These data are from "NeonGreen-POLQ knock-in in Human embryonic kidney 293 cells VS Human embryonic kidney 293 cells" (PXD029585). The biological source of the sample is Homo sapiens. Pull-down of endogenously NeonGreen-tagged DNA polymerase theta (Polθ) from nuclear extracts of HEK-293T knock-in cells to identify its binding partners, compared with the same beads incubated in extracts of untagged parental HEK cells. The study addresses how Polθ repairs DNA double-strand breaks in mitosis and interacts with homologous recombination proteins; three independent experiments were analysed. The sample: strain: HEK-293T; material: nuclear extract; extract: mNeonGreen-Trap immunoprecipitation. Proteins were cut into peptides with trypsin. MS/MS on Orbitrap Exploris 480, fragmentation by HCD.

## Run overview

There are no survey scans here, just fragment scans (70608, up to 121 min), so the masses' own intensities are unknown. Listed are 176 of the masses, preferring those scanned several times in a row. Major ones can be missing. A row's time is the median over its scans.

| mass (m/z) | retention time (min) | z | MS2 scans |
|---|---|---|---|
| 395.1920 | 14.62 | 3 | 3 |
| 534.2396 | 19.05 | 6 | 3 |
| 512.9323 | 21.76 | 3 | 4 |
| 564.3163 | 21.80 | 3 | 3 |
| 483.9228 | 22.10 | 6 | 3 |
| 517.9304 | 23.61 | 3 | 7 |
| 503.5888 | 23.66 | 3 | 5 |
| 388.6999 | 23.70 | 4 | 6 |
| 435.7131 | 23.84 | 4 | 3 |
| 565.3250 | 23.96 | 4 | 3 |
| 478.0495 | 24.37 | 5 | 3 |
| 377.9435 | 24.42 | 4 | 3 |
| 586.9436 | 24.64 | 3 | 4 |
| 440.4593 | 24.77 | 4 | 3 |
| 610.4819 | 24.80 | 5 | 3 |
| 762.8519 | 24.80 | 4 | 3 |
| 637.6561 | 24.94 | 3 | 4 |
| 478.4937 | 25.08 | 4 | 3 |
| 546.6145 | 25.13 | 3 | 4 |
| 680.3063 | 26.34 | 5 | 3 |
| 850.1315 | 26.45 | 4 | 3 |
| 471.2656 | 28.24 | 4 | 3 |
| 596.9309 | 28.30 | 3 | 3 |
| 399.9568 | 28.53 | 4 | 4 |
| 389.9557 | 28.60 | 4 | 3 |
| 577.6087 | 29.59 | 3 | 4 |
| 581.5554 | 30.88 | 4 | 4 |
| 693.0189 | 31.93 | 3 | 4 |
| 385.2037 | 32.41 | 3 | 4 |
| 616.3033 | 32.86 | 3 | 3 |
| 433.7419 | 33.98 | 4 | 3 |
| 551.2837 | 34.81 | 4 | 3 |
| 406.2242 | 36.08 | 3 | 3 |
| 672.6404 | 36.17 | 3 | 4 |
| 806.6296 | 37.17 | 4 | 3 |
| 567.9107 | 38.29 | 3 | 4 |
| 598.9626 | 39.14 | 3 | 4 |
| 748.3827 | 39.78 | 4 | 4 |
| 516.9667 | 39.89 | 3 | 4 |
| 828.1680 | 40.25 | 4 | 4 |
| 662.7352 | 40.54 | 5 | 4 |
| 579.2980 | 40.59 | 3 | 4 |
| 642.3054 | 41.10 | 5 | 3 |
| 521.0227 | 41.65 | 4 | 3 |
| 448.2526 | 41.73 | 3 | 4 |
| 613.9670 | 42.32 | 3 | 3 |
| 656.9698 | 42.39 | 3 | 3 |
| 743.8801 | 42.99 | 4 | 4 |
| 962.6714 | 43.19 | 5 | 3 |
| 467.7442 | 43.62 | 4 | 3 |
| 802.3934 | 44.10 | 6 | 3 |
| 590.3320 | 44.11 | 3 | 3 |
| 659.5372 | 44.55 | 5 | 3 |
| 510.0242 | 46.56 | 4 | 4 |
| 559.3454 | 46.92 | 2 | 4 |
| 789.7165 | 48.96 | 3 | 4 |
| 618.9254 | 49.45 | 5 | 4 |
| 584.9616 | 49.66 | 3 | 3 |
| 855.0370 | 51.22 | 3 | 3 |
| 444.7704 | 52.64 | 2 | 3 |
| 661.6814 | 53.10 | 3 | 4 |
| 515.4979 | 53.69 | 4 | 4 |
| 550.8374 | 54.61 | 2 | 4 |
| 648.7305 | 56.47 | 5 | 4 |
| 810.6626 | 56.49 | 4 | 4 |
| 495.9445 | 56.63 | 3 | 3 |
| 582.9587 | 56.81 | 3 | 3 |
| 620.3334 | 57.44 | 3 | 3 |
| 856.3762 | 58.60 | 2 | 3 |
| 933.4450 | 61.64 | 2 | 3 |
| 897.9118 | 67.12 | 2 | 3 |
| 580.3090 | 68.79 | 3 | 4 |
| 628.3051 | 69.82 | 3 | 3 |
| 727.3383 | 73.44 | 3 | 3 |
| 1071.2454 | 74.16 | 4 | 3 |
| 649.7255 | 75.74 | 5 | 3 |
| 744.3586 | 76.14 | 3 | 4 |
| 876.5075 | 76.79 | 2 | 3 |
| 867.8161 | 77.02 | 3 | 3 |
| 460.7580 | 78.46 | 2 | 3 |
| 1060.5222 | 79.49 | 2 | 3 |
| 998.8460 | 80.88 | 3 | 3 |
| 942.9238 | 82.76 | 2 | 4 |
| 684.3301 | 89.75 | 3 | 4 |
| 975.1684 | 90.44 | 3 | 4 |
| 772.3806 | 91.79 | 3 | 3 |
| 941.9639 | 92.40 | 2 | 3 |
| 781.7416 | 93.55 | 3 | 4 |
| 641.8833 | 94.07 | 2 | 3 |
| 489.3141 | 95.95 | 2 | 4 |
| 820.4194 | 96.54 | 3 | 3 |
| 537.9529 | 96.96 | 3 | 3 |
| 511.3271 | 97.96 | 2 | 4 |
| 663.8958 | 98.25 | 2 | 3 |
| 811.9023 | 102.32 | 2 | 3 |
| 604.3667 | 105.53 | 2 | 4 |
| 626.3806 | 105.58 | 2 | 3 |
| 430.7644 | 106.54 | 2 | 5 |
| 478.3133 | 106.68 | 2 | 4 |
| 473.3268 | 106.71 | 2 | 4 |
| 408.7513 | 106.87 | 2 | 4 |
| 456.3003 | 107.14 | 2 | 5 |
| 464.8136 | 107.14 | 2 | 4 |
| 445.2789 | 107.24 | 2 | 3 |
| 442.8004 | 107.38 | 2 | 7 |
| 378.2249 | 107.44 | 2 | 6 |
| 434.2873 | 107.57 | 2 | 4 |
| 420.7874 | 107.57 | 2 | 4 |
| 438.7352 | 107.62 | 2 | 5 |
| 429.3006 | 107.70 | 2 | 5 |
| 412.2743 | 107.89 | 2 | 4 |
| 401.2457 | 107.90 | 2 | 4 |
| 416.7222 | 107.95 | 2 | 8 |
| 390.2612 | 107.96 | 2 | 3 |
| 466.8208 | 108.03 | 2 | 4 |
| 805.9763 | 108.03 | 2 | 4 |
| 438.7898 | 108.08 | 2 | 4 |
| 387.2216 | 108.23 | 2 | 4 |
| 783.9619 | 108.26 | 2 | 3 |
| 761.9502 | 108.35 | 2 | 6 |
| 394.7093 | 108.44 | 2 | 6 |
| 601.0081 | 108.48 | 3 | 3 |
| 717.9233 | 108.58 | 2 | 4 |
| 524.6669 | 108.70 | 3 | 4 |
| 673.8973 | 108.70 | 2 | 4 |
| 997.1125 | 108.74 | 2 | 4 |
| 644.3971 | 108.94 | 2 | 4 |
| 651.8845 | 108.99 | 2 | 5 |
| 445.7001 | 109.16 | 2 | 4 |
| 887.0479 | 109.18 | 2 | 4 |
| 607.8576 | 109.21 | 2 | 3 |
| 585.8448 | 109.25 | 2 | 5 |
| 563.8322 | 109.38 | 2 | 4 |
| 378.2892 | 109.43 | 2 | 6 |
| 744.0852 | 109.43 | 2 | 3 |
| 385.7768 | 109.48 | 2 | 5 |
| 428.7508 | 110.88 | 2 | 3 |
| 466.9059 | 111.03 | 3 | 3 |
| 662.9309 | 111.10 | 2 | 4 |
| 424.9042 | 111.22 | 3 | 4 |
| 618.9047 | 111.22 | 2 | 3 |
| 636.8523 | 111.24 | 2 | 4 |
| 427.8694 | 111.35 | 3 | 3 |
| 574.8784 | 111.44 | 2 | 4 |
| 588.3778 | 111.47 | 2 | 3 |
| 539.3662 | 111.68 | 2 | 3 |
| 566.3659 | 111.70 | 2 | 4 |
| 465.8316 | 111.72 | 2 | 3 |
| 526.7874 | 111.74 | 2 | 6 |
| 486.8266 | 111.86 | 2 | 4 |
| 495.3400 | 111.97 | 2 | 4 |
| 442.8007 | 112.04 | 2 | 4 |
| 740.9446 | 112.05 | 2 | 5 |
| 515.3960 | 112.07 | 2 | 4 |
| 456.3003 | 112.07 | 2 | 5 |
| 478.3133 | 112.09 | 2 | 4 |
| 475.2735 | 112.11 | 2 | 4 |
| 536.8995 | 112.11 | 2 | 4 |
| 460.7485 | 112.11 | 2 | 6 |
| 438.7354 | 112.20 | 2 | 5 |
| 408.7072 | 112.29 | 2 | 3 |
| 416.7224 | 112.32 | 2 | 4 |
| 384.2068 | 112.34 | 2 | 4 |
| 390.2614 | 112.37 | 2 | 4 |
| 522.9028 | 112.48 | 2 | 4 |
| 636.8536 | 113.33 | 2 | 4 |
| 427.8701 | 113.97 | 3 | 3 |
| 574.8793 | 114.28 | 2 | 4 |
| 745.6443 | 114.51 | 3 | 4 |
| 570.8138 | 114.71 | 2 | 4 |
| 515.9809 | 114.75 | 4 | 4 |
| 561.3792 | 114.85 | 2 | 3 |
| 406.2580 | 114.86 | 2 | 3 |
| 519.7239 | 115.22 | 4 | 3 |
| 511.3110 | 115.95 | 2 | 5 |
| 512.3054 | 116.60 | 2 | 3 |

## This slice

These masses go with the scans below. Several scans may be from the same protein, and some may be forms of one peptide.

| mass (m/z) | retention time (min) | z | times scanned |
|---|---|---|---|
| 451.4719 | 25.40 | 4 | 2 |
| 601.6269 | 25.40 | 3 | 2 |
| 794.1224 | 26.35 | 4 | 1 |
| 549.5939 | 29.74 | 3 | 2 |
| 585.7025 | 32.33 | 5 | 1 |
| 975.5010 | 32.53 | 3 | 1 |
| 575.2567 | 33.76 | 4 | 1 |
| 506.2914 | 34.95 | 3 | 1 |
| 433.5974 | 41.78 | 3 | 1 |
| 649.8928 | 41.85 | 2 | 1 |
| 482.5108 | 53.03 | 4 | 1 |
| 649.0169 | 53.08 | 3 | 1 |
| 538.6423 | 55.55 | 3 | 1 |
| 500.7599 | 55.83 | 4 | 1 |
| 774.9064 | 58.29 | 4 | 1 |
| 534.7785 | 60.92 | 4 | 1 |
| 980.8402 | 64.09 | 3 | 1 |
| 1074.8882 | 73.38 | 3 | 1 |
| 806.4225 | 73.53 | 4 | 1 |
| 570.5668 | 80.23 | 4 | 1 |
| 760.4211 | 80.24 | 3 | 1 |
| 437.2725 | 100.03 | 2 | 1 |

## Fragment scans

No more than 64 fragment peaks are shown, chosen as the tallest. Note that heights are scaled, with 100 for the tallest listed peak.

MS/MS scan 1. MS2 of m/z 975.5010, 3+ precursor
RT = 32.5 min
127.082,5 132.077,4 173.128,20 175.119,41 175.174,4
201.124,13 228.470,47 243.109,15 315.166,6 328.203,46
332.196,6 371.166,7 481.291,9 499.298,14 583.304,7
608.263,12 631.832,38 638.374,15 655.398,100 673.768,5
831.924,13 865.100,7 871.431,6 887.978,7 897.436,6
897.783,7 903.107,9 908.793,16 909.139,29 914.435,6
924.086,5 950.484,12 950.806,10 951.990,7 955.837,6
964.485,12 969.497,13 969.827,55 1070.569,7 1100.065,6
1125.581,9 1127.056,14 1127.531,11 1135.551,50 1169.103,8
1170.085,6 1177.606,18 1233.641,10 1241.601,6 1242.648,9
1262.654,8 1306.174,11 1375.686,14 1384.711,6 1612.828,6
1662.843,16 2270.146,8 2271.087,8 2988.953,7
Peak assignments:
| m/z | ion |
|---|---|
| 175.12 | y(1) +R |
| 655.40 | y(5) |
| 328.20 | y(5)^2 |
| 583.30 | y(10)^2 |
| 1262.65 | y(11) +P |
| 631.83 | y(11)^2 |
| 951.99 | y(16)^2 |
| 1177.61 | y(21)^2 |
| 908.79 | y(24)^3 +NQQ |
| 201.12 | b(2) +SI |
| 315.17 | b(3) +N |
| 1662.84 | b(15) |
| 831.92 | b(15)^2 |
| 1135.55 | b(21)^2 |
| 1375.69 | b(25)^2 |
| 638.37 | y(5)-NH3 |
| 1125.58 | y(20)-NH3^2 |
| 1169.10 | y(21)-NH3^2 |
| 871.43 | b(16)-H2O^2 |
| 173.13 | a(2) |
| 969.50 | p-H2O^3 |
| 969.83 | p-NH3^3 |
| 243.11 | internal NQ |
| 371.17 | internal NQQ |
| 481.29 | internal PNLR |
| 608.26 | internal PPPNSD |
Sequences that fit:
  SINQQSGAHVELQRNPPPNSDPNLRR - 90%
From: Far upstream element-binding protein 3 (FUBP3, Q96I24)

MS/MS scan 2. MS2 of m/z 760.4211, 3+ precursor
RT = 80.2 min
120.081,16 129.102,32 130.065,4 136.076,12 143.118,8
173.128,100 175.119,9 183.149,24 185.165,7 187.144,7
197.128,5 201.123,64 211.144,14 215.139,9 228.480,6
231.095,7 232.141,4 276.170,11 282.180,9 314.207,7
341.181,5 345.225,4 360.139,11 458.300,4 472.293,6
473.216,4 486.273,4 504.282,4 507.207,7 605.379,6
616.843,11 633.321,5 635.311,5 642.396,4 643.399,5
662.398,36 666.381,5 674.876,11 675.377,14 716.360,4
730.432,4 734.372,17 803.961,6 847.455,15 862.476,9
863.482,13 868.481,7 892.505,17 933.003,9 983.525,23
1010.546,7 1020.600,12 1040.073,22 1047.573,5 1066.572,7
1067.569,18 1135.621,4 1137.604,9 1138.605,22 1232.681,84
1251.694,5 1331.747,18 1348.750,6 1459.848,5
Peak assignments:
| m/z | ion |
|---|---|
| 175.12 | y(1) +R |
| 232.14 | y(2) +G |
| 345.23 | y(3) +I |
| 605.38 | y(5) +FI |
| 662.40 | y(6) +G |
| 892.51 | y(8) +MV |
| 1020.60 | y(9) +K |
| 1135.62 | y(10) +D |
| 1232.68 | y(11) +P |
| 616.84 | y(11)^2 |
| 1331.75 | y(12) +V |
| 666.38 | y(12)^2 |
| 1459.85 | y(13) +K |
| 730.43 | y(13)^2 |
| 803.96 | y(14)^2 +F |
| 868.48 | y(15)^2 +E |
| 933.00 | y(16)^2 +E |
| 983.53 | y(17)^2 +T |
| 1040.07 | y(18)^2 +I |
| 201.12 | b(2) +TV |
| 314.21 | b(3) +I |
| 1047.57 | b(9) |
| 173.13 | a(2) |
| 187.14 | internal IT-CO |
| 197.13 | internal VP |
| 215.14 | internal IT |
| 231.10 | internal TE |
| 276.17 | internal FK |
| 341.18 | internal PDK |
| 360.14 | internal TEE |
| 472.29 | internal FKVP |
| 504.28 | internal EFKV |
| 507.21 | internal TEEF |
| 120.08 | imm F |
Sequences that fit:
  TVITEEFKVPDKMVGFIIGR - 99%
From: Far upstream element-binding protein 3 (FUBP3, Q96I24)
Likely co-fragmented peptide: AVPLAGFGYGLPISR/2 at m/z 759.43, with y(6) 642.40, y(8) 862.48, y(10) 1066.57, y(11) 1137.60

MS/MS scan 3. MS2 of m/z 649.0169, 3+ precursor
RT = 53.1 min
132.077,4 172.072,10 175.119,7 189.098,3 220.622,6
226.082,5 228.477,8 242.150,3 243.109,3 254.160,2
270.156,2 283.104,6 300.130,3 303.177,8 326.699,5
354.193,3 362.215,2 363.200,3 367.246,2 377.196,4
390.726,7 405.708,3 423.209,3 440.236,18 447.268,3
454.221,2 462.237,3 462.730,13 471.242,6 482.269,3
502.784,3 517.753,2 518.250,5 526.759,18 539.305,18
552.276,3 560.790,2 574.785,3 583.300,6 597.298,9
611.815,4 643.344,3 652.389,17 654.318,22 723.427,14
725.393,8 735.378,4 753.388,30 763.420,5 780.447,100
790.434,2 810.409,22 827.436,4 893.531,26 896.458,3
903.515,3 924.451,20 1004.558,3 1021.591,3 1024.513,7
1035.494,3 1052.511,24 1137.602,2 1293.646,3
Peak assignments:
| m/z | ion |
|---|---|
| 175.12 | y(1) +R |
| 303.18 | y(2) +Q |
| 440.24 | y(3) +H |
| 220.62 | y(3)^2 |
| 539.31 | y(4) +V |
| 270.16 | y(4)^2 |
| 652.39 | y(5) +L |
| 326.70 | y(5)^2 |
| 723.43 | y(6) +A |
| 362.22 | y(6)^2 |
| 780.45 | y(7) +G |
| 390.73 | y(7)^2 |
| 893.53 | y(8) +L |
| 447.27 | y(8)^2 |
| 1021.59 | y(9) +Q |
| 254.16 | b(2) +RP |
| 367.25 | b(3) +L |
| 482.27 | b(4) +D |
| 597.30 | b(5) +D |
| 654.32 | b(6) +G |
| 753.39 | b(7) +V |
| 377.20 | b(7)^2 |
| 810.41 | b(8) +G |
| 405.71 | b(8)^2 |
| 924.45 | b(9) +N |
| 462.73 | b(9)^2 |
| 1052.51 | b(10) +Q |
| 526.76 | b(10)^2 |
| 583.30 | b(11)^2 +L |
| 611.82 | b(12)^2 +G |
| 1293.65 | b(13) +A |
| 423.21 | y(3)-NH3 |
| 763.42 | y(7)-NH3 |
| 1004.56 | y(9)-NH3 |
| 502.78 | y(9)-NH3^2 |
| 735.38 | b(7)-H2O |
| 454.22 | b(9)-NH3^2 |
| 517.75 | b(10)-H2O^2 |
| 518.25 | b(10)-NH3^2 |
| 574.79 | b(11)-NH3^2 |
| 725.39 | a(7) |
| 896.46 | a(9) |
| 1024.51 | a(10) |
| 643.34 | p-NH3^3 |
| 172.07 | internal GN |
| 242.15 | internal QL |
| 243.11 | internal NQ |
| 300.13 | internal GNQ |
Sequences that fit:
  RPLDDGVGNQLGALVHQR - 99%
From: Far upstream element-binding protein 3 (FUBP3, Q96I24)

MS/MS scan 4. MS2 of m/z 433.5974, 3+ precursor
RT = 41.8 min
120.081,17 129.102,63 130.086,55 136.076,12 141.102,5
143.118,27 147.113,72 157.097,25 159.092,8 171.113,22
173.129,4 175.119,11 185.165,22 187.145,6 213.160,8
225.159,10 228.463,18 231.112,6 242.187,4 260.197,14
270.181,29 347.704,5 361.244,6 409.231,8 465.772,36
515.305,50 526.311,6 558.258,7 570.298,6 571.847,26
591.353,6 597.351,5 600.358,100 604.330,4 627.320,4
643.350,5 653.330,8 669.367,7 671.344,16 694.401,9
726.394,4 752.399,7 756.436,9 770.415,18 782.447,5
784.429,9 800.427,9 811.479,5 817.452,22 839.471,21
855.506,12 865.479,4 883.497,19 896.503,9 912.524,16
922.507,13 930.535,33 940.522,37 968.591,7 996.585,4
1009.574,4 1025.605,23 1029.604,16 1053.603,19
Peak assignments:
| m/z | ion |
|---|---|
| 147.11 | y(1) +K |
| 260.20 | y(2) +I |
| 361.24 | y(3) +T |
| 604.33 | y(6) +GGE |
| 817.45 | y(8) +GR |
| 409.23 | y(8)^2 |
| 930.54 | y(9) +I |
| 465.77 | y(9)^2 |
| 1029.60 | y(10) +V |
| 515.31 | y(10)^2 |
| 571.85 | y(11)^2 +L |
| 600.36 | y(12)^2 +G |
| 157.10 | b(2) +VG |
| 270.18 | b(3) +L |
| 130.09 | y(1)-NH3 |
| 800.43 | y(8)-NH3 |
| 912.52 | y(9)-H2O |
| 591.35 | y(12)-H2O^2 |
| 129.10 | a(2) |
| 242.19 | a(3) |
| 143.12 | internal GL-CO |
| 171.11 | internal GL |
| 185.17 | internal LV-CO |
| 213.16 | internal LV |
Sequences that fit:
  VGLVIGRGGETIK - 99%
From: Far upstream element-binding protein 3 (FUBP3, Q96I24)

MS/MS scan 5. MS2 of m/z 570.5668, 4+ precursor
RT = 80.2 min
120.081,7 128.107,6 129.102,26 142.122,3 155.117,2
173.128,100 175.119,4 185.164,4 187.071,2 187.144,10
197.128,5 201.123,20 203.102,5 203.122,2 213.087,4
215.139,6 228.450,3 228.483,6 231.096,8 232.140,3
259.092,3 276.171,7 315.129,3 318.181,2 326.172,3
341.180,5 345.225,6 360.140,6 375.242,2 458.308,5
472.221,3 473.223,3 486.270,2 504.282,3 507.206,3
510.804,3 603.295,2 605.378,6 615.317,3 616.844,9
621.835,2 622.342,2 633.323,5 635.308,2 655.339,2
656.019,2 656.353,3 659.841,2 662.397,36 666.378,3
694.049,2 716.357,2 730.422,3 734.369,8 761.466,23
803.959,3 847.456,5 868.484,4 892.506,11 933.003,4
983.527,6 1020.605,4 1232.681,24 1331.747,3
Same neutral mass as scan 2, at another charge and at about the same time. Shared peaks include that scan's y(11)^2, y(12), y(12)^2, y(13)^2, y(14)^2, y(15)^2, y(16)^2 and y(17)^2.
Peak assignments:
| m/z | ion |
|---|---|
| 175.12 | y(1) +R |
| 232.14 | y(2) +G |
| 345.23 | y(3) +I |
| 458.31 | y(4) +I |
| 605.38 | y(5) +F |
| 662.40 | y(6) +G |
| 761.47 | y(7) +V |
| 892.51 | y(8) +M |
| 1020.61 | y(9) +K |
| 510.80 | y(9)^2 |
| 1232.68 | y(11) +PD |
| 616.84 | y(11)^2 |
| 1331.75 | y(12) +V |
| 666.38 | y(12)^2 |
| 730.42 | y(13)^2 +K |
| 803.96 | y(14)^2 +F |
| 868.48 | y(15)^2 +E |
| 933.00 | y(16)^2 +E |
| 622.34 | y(16)^3 |
| 983.53 | y(17)^2 +T |
| 656.02 | y(17)^3 |
| 201.12 | b(2) +TV |
| 173.13 | a(2) |
| 187.14 | internal IT-CO |
| 197.13 | internal VP |
| 203.10 | internal TE-CO |
| 213.09 | internal PD |
| 215.14 | internal IT |
| 231.10 | internal TE |
| 259.09 | internal EE |
| 276.17 | internal FK |
| 318.18 | internal GFI |
| 341.18 | internal PDK |
| 360.14 | internal TEE |
| 472.22 | internal PDKM |
| 473.22 | internal ITEE |
| 504.28 | internal EFKV |
| 507.21 | internal TEEF |
| 120.08 | imm F |
| 656.35 | y(17)^3 iso1 |
Sequences that fit:
  TVITEEFKVPDKMVGFIIGR - 99%
From: Far upstream element-binding protein 3 (FUBP3, Q96I24)

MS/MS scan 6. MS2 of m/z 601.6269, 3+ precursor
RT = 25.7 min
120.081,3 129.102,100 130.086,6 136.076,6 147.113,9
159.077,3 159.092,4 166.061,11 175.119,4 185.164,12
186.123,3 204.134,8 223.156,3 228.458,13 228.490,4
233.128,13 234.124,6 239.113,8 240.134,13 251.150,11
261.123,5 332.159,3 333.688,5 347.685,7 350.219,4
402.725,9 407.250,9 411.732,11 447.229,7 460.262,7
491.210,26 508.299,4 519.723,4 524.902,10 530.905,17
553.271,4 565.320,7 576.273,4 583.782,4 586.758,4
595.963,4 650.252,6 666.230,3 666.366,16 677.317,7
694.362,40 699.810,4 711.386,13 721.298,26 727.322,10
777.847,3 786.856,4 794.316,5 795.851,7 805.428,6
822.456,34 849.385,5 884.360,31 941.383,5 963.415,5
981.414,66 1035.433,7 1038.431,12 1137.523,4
Peak assignments:
| m/z | ion |
|---|---|
| 147.11 | y(1) +K |
| 204.13 | y(2) +G |
| 721.30 | y(7) |
| 884.36 | y(8) +Y |
| 981.41 | y(9) +P |
| 491.21 | y(9)^2 |
| 407.25 | b(3) +RIH |
| 508.30 | b(4) +T |
| 565.32 | b(5) +G |
| 694.36 | b(6) +E |
| 347.69 | b(6)^2 |
| 822.46 | b(7) +K |
| 411.73 | b(7)^2 |
| 460.26 | b(8)^2 +P |
| 129.10 | y(1)-H2O |
| 130.09 | y(1)-NH3 |
| 186.12 | y(2)-H2O |
| 963.42 | y(9)-H2O |
| 805.43 | b(7)-NH3 |
| 402.73 | b(7)-H2O^2 |
| 666.37 | a(6) |
| 159.08 | internal TG |
| 223.16 | internal IH-CO |
| 233.13 | internal PY-CO |
| 239.11 | internal HT |
| 251.15 | internal IH |
| 261.12 | internal PY |
| 136.08 | imm Y |
Sequences that fit:
  RIHTGEKPYVCPDCGK - 99%
From: DNA-binding protein REPIN1 (REPIN1, Q9BWE0)

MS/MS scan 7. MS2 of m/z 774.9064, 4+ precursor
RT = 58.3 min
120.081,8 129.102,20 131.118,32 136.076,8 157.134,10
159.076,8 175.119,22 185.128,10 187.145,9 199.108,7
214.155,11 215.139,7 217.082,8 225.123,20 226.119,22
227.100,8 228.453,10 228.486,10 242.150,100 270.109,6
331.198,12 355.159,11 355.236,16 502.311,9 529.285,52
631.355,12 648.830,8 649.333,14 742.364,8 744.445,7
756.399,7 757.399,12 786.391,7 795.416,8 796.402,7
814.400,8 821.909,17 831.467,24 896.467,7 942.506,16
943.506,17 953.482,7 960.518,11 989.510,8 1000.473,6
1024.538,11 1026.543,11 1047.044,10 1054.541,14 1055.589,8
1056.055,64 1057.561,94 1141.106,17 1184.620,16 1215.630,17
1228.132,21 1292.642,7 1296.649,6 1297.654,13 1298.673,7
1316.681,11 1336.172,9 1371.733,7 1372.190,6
Peak assignments:
| m/z | ion |
|---|---|
| 175.12 | y(1) +R |
| 502.31 | y(4) +QAK |
| 631.36 | y(5) +E |
| 744.45 | y(6) +I |
| 831.47 | y(7) +S |
| 960.52 | y(8) +E |
| 1057.56 | y(9) +P |
| 529.29 | y(9)^2 |
| 1215.63 | y(11) +GT |
| 1316.68 | y(12) +T |
| 1056.06 | y(19)^2 |
| 1141.11 | y(21)^2 +GI |
| 1184.62 | y(22)^2 +S |
| 1228.13 | y(23)^2 +S |
| 1292.64 | y(24)^2 +E |
| 1336.17 | y(25)^2 +S |
| 242.15 | b(2) +IQ |
| 355.24 | b(3) +I |
| 942.51 | y(8)-H2O |
| 1298.67 | y(12)-H2O |
| 756.40 | y(14)-NH3^2 |
| 1047.04 | y(19)-H2O^2 |
| 225.12 | b(2)-NH3 |
| 214.16 | a(2) |
| 157.13 | internal IA-CO |
| 159.08 | internal AS |
| 185.13 | internal IA |
| 187.15 | internal LT-CO |
| 199.11 | internal TP |
| 215.14 | internal LT |
| 217.08 | internal SE |
| 943.51 | y(8)-H2O iso1 |
Sequences that fit:
  IQIASESSGIPERPCVLTGTPESIEQAKR - 99%
From: Far upstream element-binding protein 3 (FUBP3, Q96I24)

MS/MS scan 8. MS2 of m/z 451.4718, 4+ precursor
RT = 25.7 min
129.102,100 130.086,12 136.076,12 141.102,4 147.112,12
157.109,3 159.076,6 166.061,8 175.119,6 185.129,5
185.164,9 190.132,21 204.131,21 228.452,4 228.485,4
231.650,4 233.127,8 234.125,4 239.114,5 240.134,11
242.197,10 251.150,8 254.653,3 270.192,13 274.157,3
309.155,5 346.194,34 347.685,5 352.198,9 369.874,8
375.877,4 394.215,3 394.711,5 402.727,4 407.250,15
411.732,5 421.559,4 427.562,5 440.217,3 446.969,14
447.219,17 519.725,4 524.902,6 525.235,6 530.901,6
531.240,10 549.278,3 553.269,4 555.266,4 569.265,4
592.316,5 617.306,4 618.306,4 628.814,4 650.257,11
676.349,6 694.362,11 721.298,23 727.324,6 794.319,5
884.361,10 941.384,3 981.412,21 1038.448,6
The same neutral mass as scan 6, at another charge and at about the same time. Shared peaks include scan 6's b(3), b(6), b(6)^2, b(7)^2, y(1), y(7), y(8) and y(9).
Peak assignments:
| m/z | ion |
|---|---|
| 147.11 | y(1) +K |
| 721.30 | y(7) |
| 884.36 | y(8) +Y |
| 981.41 | y(9) +P |
| 270.19 | b(2) +RI |
| 407.25 | b(3) +H |
| 254.65 | b(4)^2 +T |
| 694.36 | b(6) +GE |
| 347.69 | b(6)^2 |
| 411.73 | b(7)^2 +K |
| 129.10 | y(1)-H2O |
| 130.09 | y(1)-NH3 |
| 274.16 | b(5)-H2O^2 |
| 676.35 | b(6)-H2O |
| 402.73 | b(7)-H2O^2 |
| 242.20 | a(2) |
| 446.97 | p-H2O^4 |
| 447.22 | p-NH3^4 |
| 352.20 | internal IHT |
| 136.08 | imm Y |
Sequences that fit:
  RIHTGEKPYVCPDCGK - 99%
From: DNA-binding protein REPIN1 (REPIN1, Q9BWE0)

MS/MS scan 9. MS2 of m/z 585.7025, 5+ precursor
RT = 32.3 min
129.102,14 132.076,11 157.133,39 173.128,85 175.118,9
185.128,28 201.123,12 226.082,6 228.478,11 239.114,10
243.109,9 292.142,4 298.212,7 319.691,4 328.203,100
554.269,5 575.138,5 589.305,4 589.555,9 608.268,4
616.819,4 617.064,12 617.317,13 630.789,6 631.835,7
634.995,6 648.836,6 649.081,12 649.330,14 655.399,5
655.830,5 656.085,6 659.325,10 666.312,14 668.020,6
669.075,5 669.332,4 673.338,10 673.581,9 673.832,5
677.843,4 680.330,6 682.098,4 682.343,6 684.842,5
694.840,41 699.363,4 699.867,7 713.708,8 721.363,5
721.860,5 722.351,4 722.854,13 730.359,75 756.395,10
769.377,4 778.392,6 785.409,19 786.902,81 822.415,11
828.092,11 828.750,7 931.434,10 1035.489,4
The same neutral mass as scan 1, at another charge and at about the same time. Recurring here: that scan's b(2), y(1), y(5), y(5)^2 and y(11)^2.
Peak assignments:
| m/z | ion |
|---|---|
| 175.12 | y(1) +R |
| 655.40 | y(5) |
| 328.20 | y(5)^2 |
| 631.84 | y(11)^2 |
| 635.00 | y(16)^3 |
| 668.02 | y(17)^3 +V |
| 713.71 | y(18)^3 +H |
| 756.40 | y(20)^3 +GA |
| 785.41 | y(21)^3 +S |
| 828.09 | y(22)^3 +Q |
| 201.12 | b(2) +SI |
| 319.69 | y(5)-NH3^2 |
| 822.42 | y(14)-NH3^2 |
| 173.13 | a(2) |
| 608.27 | internal PPPNSD |
Sequences that fit:
  SINQQSGAHVELQRNPPPNSDPNLRR - 90%
From: Far upstream element-binding protein 3 (FUBP3, Q96I24)

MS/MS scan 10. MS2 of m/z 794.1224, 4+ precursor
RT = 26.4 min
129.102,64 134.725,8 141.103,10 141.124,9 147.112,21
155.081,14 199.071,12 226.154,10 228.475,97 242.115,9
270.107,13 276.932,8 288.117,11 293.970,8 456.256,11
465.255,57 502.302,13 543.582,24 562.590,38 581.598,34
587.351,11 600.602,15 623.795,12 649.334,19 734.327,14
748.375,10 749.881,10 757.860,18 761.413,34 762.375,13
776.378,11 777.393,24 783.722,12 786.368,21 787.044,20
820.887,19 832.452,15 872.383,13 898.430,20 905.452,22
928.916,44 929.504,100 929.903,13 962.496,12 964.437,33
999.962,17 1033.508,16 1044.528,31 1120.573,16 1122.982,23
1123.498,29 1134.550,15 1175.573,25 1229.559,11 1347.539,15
Peak assignments:
| m/z | ion |
|---|---|
| 147.11 | y(1) +K |
| 587.35 | y(6) |
| 761.41 | y(8) +SS |
| 832.45 | y(9) +A |
| 929.50 | y(10) +P |
| 465.26 | y(10)^2 |
| 1044.53 | y(11) +D |
| 1175.57 | y(12) +M |
| 288.12 | b(3) +(ac)-SSA |
| 898.43 | b(8) |
| 757.86 | b(16)^2 |
| 786.37 | b(17)^2 +G |
| 543.58 | b(18)^3 +G |
| 562.59 | b(19)^3 +G |
| 581.60 | b(20)^3 +G |
| 600.60 | b(21)^3 +G |
| 928.92 | b(22)^2 +G |
| 964.44 | b(23)^2 +A |
| 999.96 | b(24)^2 +A |
| 1122.98 | b(26)^2 +MD |
| 129.10 | y(1)-H2O |
| 456.26 | y(10)-H2O^2 |
| 199.07 | b(2)-H2O |
| 270.11 | b(3)-H2O |
| 155.08 | internal GP |
| 242.12 | internal SGP |
Sequences that fit:
  (ac)-SSAPEKQQPPHGGGGGGGGGGGAAMDPASSGPSKAK - 90%
From: Forkhead box protein F1 (FOXF1, Q12946)

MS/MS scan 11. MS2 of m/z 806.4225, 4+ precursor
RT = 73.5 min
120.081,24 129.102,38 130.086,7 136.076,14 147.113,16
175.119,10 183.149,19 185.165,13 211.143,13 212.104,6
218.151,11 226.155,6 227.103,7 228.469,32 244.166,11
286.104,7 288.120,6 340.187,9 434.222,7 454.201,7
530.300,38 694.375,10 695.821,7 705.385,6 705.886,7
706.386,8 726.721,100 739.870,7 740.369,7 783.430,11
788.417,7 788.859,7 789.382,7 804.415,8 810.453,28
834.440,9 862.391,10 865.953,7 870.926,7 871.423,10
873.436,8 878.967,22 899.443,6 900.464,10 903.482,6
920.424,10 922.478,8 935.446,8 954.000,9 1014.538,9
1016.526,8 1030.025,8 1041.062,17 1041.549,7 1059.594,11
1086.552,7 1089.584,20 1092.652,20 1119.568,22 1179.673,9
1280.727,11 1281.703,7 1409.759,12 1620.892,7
Peak assignments:
| m/z | ion |
|---|---|
| 147.11 | y(1) +K |
| 218.15 | y(2) +A |
| 434.22 | y(4) +TD |
| 783.43 | y(7) +HLV |
| 1092.65 | y(10) +PVI |
| 1179.67 | y(11) +S |
| 1280.73 | y(12) +T |
| 1409.76 | y(13) +E |
| 705.39 | y(13)^2 |
| 810.45 | y(15)^2 +PI |
| 903.48 | y(17)^2 +GE |
| 954.00 | y(18)^2 +T |
| 871.42 | b(12) |
| 129.10 | y(1)-H2O |
| 130.09 | y(1)-NH3 |
| 865.95 | y(16)-H2O^2 |
| 454.20 | b(7)-H2O |
| 288.12 | internal TGE |
| 340.19 | internal EPI |
| 705.89 | y(13)^2 iso1 |
| 706.39 | y(13)^2 iso2 |
Sequences that fit:
  AGSGAGAAGLGTATSSVTGEPIETSPVIHLVTDAK - 90%
From: Transcription factor E4F1 (E4F1, Q66K89)

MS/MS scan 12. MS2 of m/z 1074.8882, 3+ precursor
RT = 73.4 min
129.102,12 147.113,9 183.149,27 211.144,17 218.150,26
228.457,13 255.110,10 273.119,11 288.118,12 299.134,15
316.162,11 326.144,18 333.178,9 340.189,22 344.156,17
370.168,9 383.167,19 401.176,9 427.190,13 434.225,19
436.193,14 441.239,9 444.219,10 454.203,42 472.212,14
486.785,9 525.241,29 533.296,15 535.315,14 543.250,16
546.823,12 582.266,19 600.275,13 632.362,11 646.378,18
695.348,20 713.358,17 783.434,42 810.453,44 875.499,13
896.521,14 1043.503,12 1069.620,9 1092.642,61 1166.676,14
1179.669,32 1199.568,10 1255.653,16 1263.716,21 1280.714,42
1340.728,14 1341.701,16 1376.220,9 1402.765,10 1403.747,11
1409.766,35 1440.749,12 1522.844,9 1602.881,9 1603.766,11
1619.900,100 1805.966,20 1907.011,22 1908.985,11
Same neutral mass as scan 11, in a different charge state and at about the same time. Shared peaks include scan 11's y(2), y(4), y(7), y(10), y(11), y(12), y(13) and y(15)^2.
Peak assignments:
| m/z | ion |
|---|---|
| 147.11 | y(1) +K |
| 218.15 | y(2) +A |
| 333.18 | y(3) +D |
| 434.23 | y(4) +T |
| 533.30 | y(5) +V |
| 646.38 | y(6) +L |
| 783.43 | y(7) +H |
| 896.52 | y(8) +I |
| 1092.64 | y(10) +PV |
| 546.82 | y(10)^2 |
| 1179.67 | y(11) +S |
| 1280.71 | y(12) +T |
| 1409.77 | y(13) +E |
| 1522.84 | y(14) +I |
| 1619.90 | y(15) +P |
| 810.45 | y(15)^2 |
| 1805.97 | y(17) +GE |
| 1907.01 | y(18) +T |
| 1255.65 | y(25)^2 |
| 1376.22 | y(28)^2 +AGL |
| 273.12 | b(4) |
| 344.16 | b(5) +A |
| 401.18 | b(6) +G |
| 472.21 | b(7) +A |
| 543.25 | b(8) +A |
| 600.28 | b(9) +G |
| 713.36 | b(10) +L |
| 1043.50 | b(14) |
| 1603.77 | b(20) |
| 129.10 | y(1)-H2O |
| 1602.88 | y(15)-NH3 |
| 255.11 | b(4)-H2O |
| 326.14 | b(5)-H2O |
| 383.17 | b(6)-H2O |
| 454.20 | b(7)-H2O |
| 525.24 | b(8)-H2O |
| 582.27 | b(9)-H2O |
| 695.35 | b(10)-H2O |
| 1199.57 | b(16)-H2O |
| 316.16 | a(5) |
| 444.22 | a(7) |
| 183.15 | internal PI-CO |
| 211.14 | internal PI |
| 288.12 | internal TGE |
| 340.19 | internal EPI |
Sequences that fit:
  AGSGAGAAGLGTATSSVTGEPIETSPVIHLVTDAK - 99%
From: Transcription factor E4F1 (E4F1, Q66K89)

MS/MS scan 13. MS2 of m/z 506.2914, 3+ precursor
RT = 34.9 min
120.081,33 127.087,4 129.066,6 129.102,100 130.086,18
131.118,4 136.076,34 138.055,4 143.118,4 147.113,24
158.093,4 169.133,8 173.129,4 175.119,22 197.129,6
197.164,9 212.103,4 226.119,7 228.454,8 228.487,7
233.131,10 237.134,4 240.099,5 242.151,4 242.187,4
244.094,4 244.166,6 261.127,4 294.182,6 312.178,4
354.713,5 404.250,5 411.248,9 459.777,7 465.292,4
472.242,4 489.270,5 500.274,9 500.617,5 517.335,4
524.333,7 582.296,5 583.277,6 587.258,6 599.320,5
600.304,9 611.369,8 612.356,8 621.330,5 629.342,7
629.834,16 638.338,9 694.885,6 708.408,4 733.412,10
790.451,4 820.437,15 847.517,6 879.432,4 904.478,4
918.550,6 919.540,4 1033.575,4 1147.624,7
Peak assignments:
| m/z | ion |
|---|---|
| 147.11 | y(1) +K |
| 294.18 | y(2) +F |
| 847.52 | y(7) |
| 918.55 | y(8) +A |
| 459.78 | y(8)^2 |
| 1033.58 | y(9) +D |
| 1147.62 | y(10) +N |
| 638.34 | y(11)^2 +Q |
| 694.89 | y(12)^2 +I |
| 242.19 | b(2) +KI |
| 599.32 | b(5) +QND |
| 612.36 | b(11)^2 |
| 129.10 | y(1)-H2O |
| 130.09 | y(1)-NH3 |
| 629.34 | y(11)-H2O^2 |
| 629.83 | y(11)-NH3^2 |
| 582.30 | b(5)-NH3 |
| 500.62 | p-NH3^3 |
| 244.09 | internal DAG |
| 120.08 | imm F |
Sequences that fit:
  KIQNDAGVRIQFK - 99%
From: Far upstream element-binding protein 3 (FUBP3, Q96I24) (or a close relative)
Likely co-fragmented peptide: DKLDQVSSEIKEK/3 at m/z 506.94, with y(3) 404.25, b(4) 472.24, y(4) 517.34, b(5) 600.30, y(6) 733.41, y(7) 820.44

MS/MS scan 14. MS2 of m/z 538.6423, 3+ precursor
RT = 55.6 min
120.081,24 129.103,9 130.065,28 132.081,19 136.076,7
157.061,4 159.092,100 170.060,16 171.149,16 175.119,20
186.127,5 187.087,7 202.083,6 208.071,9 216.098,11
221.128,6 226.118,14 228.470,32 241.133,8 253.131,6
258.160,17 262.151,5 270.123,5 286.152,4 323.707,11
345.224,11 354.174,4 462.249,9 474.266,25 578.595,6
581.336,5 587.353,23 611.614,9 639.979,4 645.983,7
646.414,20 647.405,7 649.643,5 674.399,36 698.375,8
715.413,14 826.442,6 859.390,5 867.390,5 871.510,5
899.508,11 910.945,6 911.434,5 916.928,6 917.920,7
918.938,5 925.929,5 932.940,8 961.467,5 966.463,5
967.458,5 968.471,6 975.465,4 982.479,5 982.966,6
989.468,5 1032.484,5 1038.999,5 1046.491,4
Peak assignments:
| m/z | ion |
|---|---|
| 175.12 | y(1) +R |
| 345.22 | y(3) +VA |
| 474.27 | y(4) +E |
| 587.35 | y(5) +I |
| 715.41 | y(6) +Q |
| 674.40 | b(6) |
| 899.51 | b(8) +PQ |
| 698.38 | y(6)-NH3 |
| 826.44 | y(7)-NH3 |
| 462.25 | y(8)-NH3^2 |
| 221.13 | a(2) |
| 871.51 | a(8) |
| 354.17 | internal PQQ |
| 120.08 | imm F |
Sequences that fit:
  FTIRGVPQQIEVAR - 90%
From: Far upstream element-binding protein 3 (FUBP3, Q96I24)

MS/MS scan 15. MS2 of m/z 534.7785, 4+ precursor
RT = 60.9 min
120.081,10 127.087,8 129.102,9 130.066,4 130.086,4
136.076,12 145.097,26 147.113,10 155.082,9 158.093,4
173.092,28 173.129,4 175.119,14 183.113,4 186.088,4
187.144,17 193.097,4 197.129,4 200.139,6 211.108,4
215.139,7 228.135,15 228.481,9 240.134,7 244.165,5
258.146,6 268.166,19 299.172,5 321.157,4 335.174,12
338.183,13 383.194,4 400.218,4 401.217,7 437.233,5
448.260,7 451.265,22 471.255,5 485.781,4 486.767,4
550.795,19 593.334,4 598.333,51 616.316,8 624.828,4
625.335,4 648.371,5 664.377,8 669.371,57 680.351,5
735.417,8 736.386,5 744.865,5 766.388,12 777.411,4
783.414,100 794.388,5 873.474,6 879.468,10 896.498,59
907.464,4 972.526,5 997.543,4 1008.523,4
Peak assignments:
| m/z | ion |
|---|---|
| 147.11 | y(1) +K |
| 335.17 | y(3) +GM |
| 448.26 | y(4) +L |
| 648.37 | y(6) +LS |
| 777.41 | y(7) +E |
| 258.15 | b(3) +GTV |
| 736.39 | b(7) |
| 437.23 | b(8)^2 +H |
| 972.53 | b(9) +V |
| 486.77 | b(9)^2 |
| 550.80 | b(10)^2 +Q |
| 616.32 | b(11)^2 +M |
| 680.35 | b(12)^2 +Q |
| 744.87 | b(13)^2 +E |
| 129.10 | y(1)-H2O |
| 130.09 | y(1)-NH3 |
| 240.13 | b(3)-H2O |
Sequences that fit:
  GTVIHEVHVQMQELSLGMK - 99%
From: Transcription factor E4F1 (E4F1, Q66K89)
Likely co-fragmented peptide: ATLNAFLYR/2 at m/z 534.80, with b(2) 173.09, y(1) 175.12, y(2) 338.18, b(4) 400.22, y(3) 451.27, b(5) 471.26, y(4) 598.33, y(5) 669.37, y(6) 783.41, y(7) 896.50, y(8) 997.54

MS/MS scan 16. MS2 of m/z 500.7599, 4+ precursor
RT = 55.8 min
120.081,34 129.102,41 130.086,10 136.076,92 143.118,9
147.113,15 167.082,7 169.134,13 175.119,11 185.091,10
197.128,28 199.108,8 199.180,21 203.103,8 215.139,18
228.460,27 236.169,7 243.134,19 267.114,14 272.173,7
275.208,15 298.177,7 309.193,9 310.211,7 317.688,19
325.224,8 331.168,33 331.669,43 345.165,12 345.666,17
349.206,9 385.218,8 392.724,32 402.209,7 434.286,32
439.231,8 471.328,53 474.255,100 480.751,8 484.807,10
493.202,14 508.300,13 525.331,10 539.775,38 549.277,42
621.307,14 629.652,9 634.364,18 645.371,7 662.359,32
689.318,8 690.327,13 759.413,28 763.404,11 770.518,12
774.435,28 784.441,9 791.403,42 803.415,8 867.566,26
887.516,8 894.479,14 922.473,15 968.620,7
Peak assignments:
| m/z | ion |
|---|---|
| 175.12 | y(1) +R |
| 272.17 | y(2) +P |
| 349.21 | y(6)^2 |
| 784.44 | y(7) +S |
| 392.72 | y(7)^2 |
| 474.26 | y(8)^2 +Y |
| 539.78 | y(9)^2 +M |
| 621.31 | y(10)^2 +Y |
| 629.65 | y(15)^3 |
| 385.22 | b(3) +IDR |
| 645.37 | b(5) +LF |
| 759.41 | b(6) +N |
| 922.47 | b(7) +Y |
| 508.30 | y(4)-NH3 |
| 894.48 | a(7) |
| 120.08 | imm F |
| 136.08 | imm Y |
Sequences that fit:
  IDRLFNYMYSTAPRPR - 99%
From: [Pyruvate dehydrogenase (acetyl-transferring)] kinase isozyme 1, mitochondrial (PDK1, Q15118)
Likely co-fragmented peptide: FRSTGLELETPSLVPVKK/4 at m/z 501.04, with y(1) 147.11, y(2) 275.21, y(4) 471.33, b(5) 549.28, b(6) 662.36, b(7) 791.40, y(8) 867.57

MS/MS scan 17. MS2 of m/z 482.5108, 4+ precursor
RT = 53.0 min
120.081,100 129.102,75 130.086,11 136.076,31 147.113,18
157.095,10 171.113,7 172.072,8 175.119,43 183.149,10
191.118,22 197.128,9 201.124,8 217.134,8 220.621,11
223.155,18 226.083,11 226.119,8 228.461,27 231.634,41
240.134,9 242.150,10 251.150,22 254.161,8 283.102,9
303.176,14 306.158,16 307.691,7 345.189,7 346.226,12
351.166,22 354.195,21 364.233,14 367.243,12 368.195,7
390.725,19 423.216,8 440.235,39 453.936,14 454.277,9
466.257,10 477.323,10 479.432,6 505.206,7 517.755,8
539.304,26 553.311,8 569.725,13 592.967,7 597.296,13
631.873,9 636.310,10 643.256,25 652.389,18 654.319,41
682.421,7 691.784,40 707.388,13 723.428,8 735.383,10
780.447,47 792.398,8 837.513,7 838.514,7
Peak assignments: no ion series assigned
Sequences that fit: unidentified

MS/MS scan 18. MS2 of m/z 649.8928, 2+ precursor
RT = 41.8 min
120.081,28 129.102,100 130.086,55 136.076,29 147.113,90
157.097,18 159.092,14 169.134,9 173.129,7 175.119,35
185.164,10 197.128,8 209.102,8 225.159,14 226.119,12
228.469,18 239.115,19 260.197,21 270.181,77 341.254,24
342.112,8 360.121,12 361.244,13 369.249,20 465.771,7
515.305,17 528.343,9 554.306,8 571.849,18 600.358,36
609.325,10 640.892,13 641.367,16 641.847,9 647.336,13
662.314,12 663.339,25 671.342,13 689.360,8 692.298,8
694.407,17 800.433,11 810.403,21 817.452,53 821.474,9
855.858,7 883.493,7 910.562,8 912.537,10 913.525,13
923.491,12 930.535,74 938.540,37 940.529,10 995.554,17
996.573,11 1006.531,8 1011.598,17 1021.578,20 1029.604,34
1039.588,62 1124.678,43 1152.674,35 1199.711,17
Same neutral mass as scan 4, at another charge and at about the same time. The peaks in common include that scan's y(3), y(8), y(9), y(9)^2, y(10), y(10)^2, y(11)^2 and y(12)^2.
Peak assignments:
| m/z | ion |
|---|---|
| 147.11 | y(1) +K |
| 260.20 | y(2) +I |
| 361.24 | y(3) +T |
| 817.45 | y(8) |
| 930.54 | y(9) +I |
| 465.77 | y(9)^2 |
| 1029.60 | y(10) +V |
| 515.31 | y(10)^2 |
| 571.85 | y(11)^2 +L |
| 1199.71 | y(12) +G |
| 600.36 | y(12)^2 |
| 157.10 | b(2) +VG |
| 270.18 | b(3) +L |
| 369.25 | b(4) +V |
| 938.54 | b(10) |
| 1039.59 | b(11) +T |
| 1152.67 | b(12) +I |
| 130.09 | y(1)-NH3 |
| 1011.60 | y(10)-H2O |
| 1124.68 | y(11)-H2O |
| 1021.58 | b(11)-H2O |
| 129.10 | a(2) |
| 341.25 | a(4) |
| 640.89 | p-H2O^2 |
Sequences that fit:
  VGLVIGRGGETIK - 99%
From: Far upstream element-binding protein 3 (FUBP3, Q96I24)

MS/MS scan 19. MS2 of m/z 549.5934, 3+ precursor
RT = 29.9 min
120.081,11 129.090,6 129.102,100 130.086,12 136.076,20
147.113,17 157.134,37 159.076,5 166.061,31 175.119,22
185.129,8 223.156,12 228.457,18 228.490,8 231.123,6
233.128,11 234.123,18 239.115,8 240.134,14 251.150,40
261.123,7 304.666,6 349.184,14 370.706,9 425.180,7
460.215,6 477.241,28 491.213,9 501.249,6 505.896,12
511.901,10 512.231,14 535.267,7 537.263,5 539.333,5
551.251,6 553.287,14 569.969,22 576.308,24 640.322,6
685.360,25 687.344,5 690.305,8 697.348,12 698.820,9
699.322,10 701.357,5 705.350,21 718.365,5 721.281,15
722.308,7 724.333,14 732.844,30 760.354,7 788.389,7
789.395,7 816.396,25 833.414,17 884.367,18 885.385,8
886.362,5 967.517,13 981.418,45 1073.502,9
Compared with scan 8, this peptide measures about 156.10 Da lighter. The peaks in common include that scan's y(1), y(8) and y(9). Shifted by that mass: scan 8's b(3) to 251.15 (b(2) here).
Peak assignments:
| m/z | ion |
|---|---|
| 147.11 | y(1) +K |
| 884.37 | y(8) |
| 981.42 | y(9) +P |
| 491.21 | y(9)^2 |
| 698.82 | y(13)^2 |
| 511.90 | y(14)^3 +H |
| 251.15 | b(2) +IH |
| 129.10 | y(1)-H2O |
| 130.09 | y(1)-NH3 |
| 690.31 | y(13)-NH3^2 |
| 223.16 | a(2) |
| 425.18 | internal HTGE |
| 136.08 | imm Y |
| 512.23 | y(14)^3 iso1 |
| 699.32 | y(13)^2 iso1 |
Sequences that fit:
  IHTGEKPYVCPDCGK - 90%
From: DNA-binding protein REPIN1 (REPIN1, Q9BWE0)

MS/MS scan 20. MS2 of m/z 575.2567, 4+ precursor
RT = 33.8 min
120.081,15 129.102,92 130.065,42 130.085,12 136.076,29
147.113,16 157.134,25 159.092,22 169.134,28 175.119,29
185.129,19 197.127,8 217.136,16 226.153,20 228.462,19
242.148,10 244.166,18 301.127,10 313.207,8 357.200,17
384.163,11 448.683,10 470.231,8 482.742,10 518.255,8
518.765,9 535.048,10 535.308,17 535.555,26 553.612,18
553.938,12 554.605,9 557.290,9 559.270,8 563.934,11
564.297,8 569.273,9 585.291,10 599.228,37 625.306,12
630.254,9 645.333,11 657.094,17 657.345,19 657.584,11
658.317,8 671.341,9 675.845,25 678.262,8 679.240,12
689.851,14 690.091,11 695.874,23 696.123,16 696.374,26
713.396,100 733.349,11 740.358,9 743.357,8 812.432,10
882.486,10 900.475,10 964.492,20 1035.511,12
Peak assignments:
| m/z | ion |
|---|---|
| 147.11 | y(1) +K |
| 244.17 | y(2) +P |
| 713.40 | y(6) |
| 357.20 | y(6)^2 |
| 301.13 | b(2) +HY |
| 630.25 | b(5) +NTN |
| 384.16 | b(6)^2 +H |
| 448.68 | b(7)^2 +E |
| 599.23 | b(10)^2 +ADD |
| 129.10 | y(1)-H2O |
| 130.09 | y(1)-NH3 |
| 226.15 | y(2)-H2O |
| 696.37 | y(6)-NH3 |
| 470.23 | internal PSRE |
| 136.08 | imm Y |
| 159.09 | imm W |
Sequences that fit:
  HYNTNHEADDWCVPSREPK - 90%
From: [Pyruvate dehydrogenase (acetyl-transferring)] kinase isozyme 1, mitochondrial (PDK1, Q15118)

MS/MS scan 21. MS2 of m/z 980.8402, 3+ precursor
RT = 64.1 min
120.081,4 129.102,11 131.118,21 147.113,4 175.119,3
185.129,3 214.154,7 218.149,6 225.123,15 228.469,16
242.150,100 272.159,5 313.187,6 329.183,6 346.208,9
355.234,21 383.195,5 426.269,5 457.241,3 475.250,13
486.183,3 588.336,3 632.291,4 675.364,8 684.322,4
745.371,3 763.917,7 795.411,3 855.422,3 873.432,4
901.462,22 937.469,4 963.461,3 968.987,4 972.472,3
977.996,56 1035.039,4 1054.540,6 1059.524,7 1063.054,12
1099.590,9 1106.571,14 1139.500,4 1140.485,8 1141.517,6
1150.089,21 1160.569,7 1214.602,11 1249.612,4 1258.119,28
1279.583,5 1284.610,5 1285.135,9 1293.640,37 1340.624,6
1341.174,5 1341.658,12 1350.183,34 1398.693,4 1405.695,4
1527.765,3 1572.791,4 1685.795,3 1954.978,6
Relative to scan 7, the neutral mass is about 156.10 Da lighter. Recurring here: that scan's b(2) and b(3). Shifted by that mass: scan 7's y(4) to 346.21 (y(3) here), y(5) to 475.25 (y(4) here), y(6) to 588.34 (y(5) here), y(7) to 675.36 (y(6) here), y(9) to 901.46 (y(8) here).
Peak assignments:
| m/z | ion |
|---|---|
| 147.11 | y(1) +K |
| 218.15 | y(2) +A |
| 346.21 | y(3) +Q |
| 475.25 | y(4) +E |
| 588.34 | y(5) +I |
| 675.36 | y(6) +S |
| 901.46 | y(8) +PE |
| 1059.52 | y(10) +GT |
| 1160.57 | y(11) +T |
| 1572.79 | y(15) |
| 1954.98 | y(18) +PER |
| 978.00 | y(18)^2 |
| 1063.05 | y(20)^2 +GI |
| 1106.57 | y(21)^2 +S |
| 1150.09 | y(22)^2 +S |
| 1214.60 | y(23)^2 +E |
| 1258.12 | y(24)^2 +S |
| 1293.64 | y(25)^2 +A |
| 1350.18 | y(26)^2 +I |
| 242.15 | b(2) +IQ |
| 355.23 | b(3) +I |
| 426.27 | b(4) +A |
| 873.43 | b(9) |
| 129.10 | y(1)-H2O |
| 329.18 | y(3)-NH3 |
| 457.24 | y(4)-H2O |
| 968.99 | y(18)-H2O^2 |
| 1054.54 | y(20)-NH3^2 |
| 1249.61 | y(24)-NH3^2 |
| 1285.14 | y(25)-NH3^2 |
| 1341.17 | y(26)-H2O^2 |
| 1341.66 | y(26)-NH3^2 |
| 1405.70 | y(27)-NH3^2 |
| 225.12 | b(2)-NH3 |
| 855.42 | b(9)-H2O |
| 214.15 | a(2) |
| 185.13 | internal IA |
| 272.16 | internal IAS |
| 313.19 | internal QIA |
| 684.32 | internal PESIEQ |
Sequences that fit:
  IQIASESSGIPERPCVLTGTPESIEQAK - 99%
From: Far upstream element-binding protein 3 (FUBP3, Q96I24)

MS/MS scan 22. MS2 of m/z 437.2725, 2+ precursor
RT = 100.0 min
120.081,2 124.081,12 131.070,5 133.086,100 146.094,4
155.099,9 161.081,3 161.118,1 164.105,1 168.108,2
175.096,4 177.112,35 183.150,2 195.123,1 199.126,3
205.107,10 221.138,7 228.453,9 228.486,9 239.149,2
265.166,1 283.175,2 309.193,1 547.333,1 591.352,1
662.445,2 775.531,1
Peak assignments: no ion series assigned
Sequences that fit: unidentified

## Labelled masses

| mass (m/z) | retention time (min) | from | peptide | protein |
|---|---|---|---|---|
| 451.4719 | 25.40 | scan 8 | RIHTGEKPYVCPDCGK | REPIN1 |
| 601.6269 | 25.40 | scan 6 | RIHTGEKPYVCPDCGK | REPIN1 |
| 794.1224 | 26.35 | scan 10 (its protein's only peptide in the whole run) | (ac)-SSAPEKQQPPHGGGGGGGGGGGAAMDPASSGPSKAK | FOXF1 (rests on one peptide) |
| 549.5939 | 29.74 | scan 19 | IHTGEKPYVCPDCGK | REPIN1 |
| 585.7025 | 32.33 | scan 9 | SINQQSGAHVELQRNPPPNSDPNLRR | FUBP3 |
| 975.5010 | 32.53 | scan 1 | SINQQSGAHVELQRNPPPNSDPNLRR | FUBP3 |
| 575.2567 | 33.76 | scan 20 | HYNTNHEADDWCVPSREPK | PDK1 |
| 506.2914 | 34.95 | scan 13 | KIQNDAGVRIQFK | FUBP3 (or a close relative) |
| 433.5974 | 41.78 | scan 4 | VGLVIGRGGETIK | FUBP3 |
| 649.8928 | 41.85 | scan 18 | VGLVIGRGGETIK | FUBP3 |
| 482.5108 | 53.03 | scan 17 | unassigned | - |
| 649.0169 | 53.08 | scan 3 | RPLDDGVGNQLGALVHQR | FUBP3 |
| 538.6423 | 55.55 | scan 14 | FTIRGVPQQIEVAR | FUBP3 |
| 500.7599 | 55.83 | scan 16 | IDRLFNYMYSTAPRPR | PDK1 |
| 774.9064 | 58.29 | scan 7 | IQIASESSGIPERPCVLTGTPESIEQAKR | FUBP3 |
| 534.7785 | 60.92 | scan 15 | GTVIHEVHVQMQELSLGMK | E4F1 |
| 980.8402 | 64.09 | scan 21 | IQIASESSGIPERPCVLTGTPESIEQAK | FUBP3 |
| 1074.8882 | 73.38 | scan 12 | AGSGAGAAGLGTATSSVTGEPIETSPVIHLVTDAK | E4F1 |
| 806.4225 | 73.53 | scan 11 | AGSGAGAAGLGTATSSVTGEPIETSPVIHLVTDAK | E4F1 |
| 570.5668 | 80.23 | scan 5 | TVITEEFKVPDKMVGFIIGR | FUBP3 |
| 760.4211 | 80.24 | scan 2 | TVITEEFKVPDKMVGFIIGR | FUBP3 |
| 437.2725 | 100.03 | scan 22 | unassigned | - |

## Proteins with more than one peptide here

- Scans 1, 2, 3, 4, 5, 7, 9, 13, 14, 18 and 21: 8 peptides of Far upstream element-binding protein 3 (FUBP3, Q96I24). These scans cover residues 58-95, 111-139, 174-186, 278-290 and 379-418 of its 572 residues. 1 of the peptides could also come from a close relative.
- Scans 6, 8 and 19: 2 peptides of DNA-binding protein REPIN1 (REPIN1, Q9BWE0). These scans cover residues 479-494 of its 567 residues.
- Scans 11, 12 and 15: 2 peptides of Transcription factor E4F1 (E4F1, Q66K89). These scans cover residues 294-347 of its 784 residues.
- Scans 16 and 20: 2 peptides of [Pyruvate dehydrogenase (acetyl-transferring)] kinase isozyme 1, mitochondrial (PDK1, Q15118). These scans cover residues 328-343 and 410-428 of its 436 residues.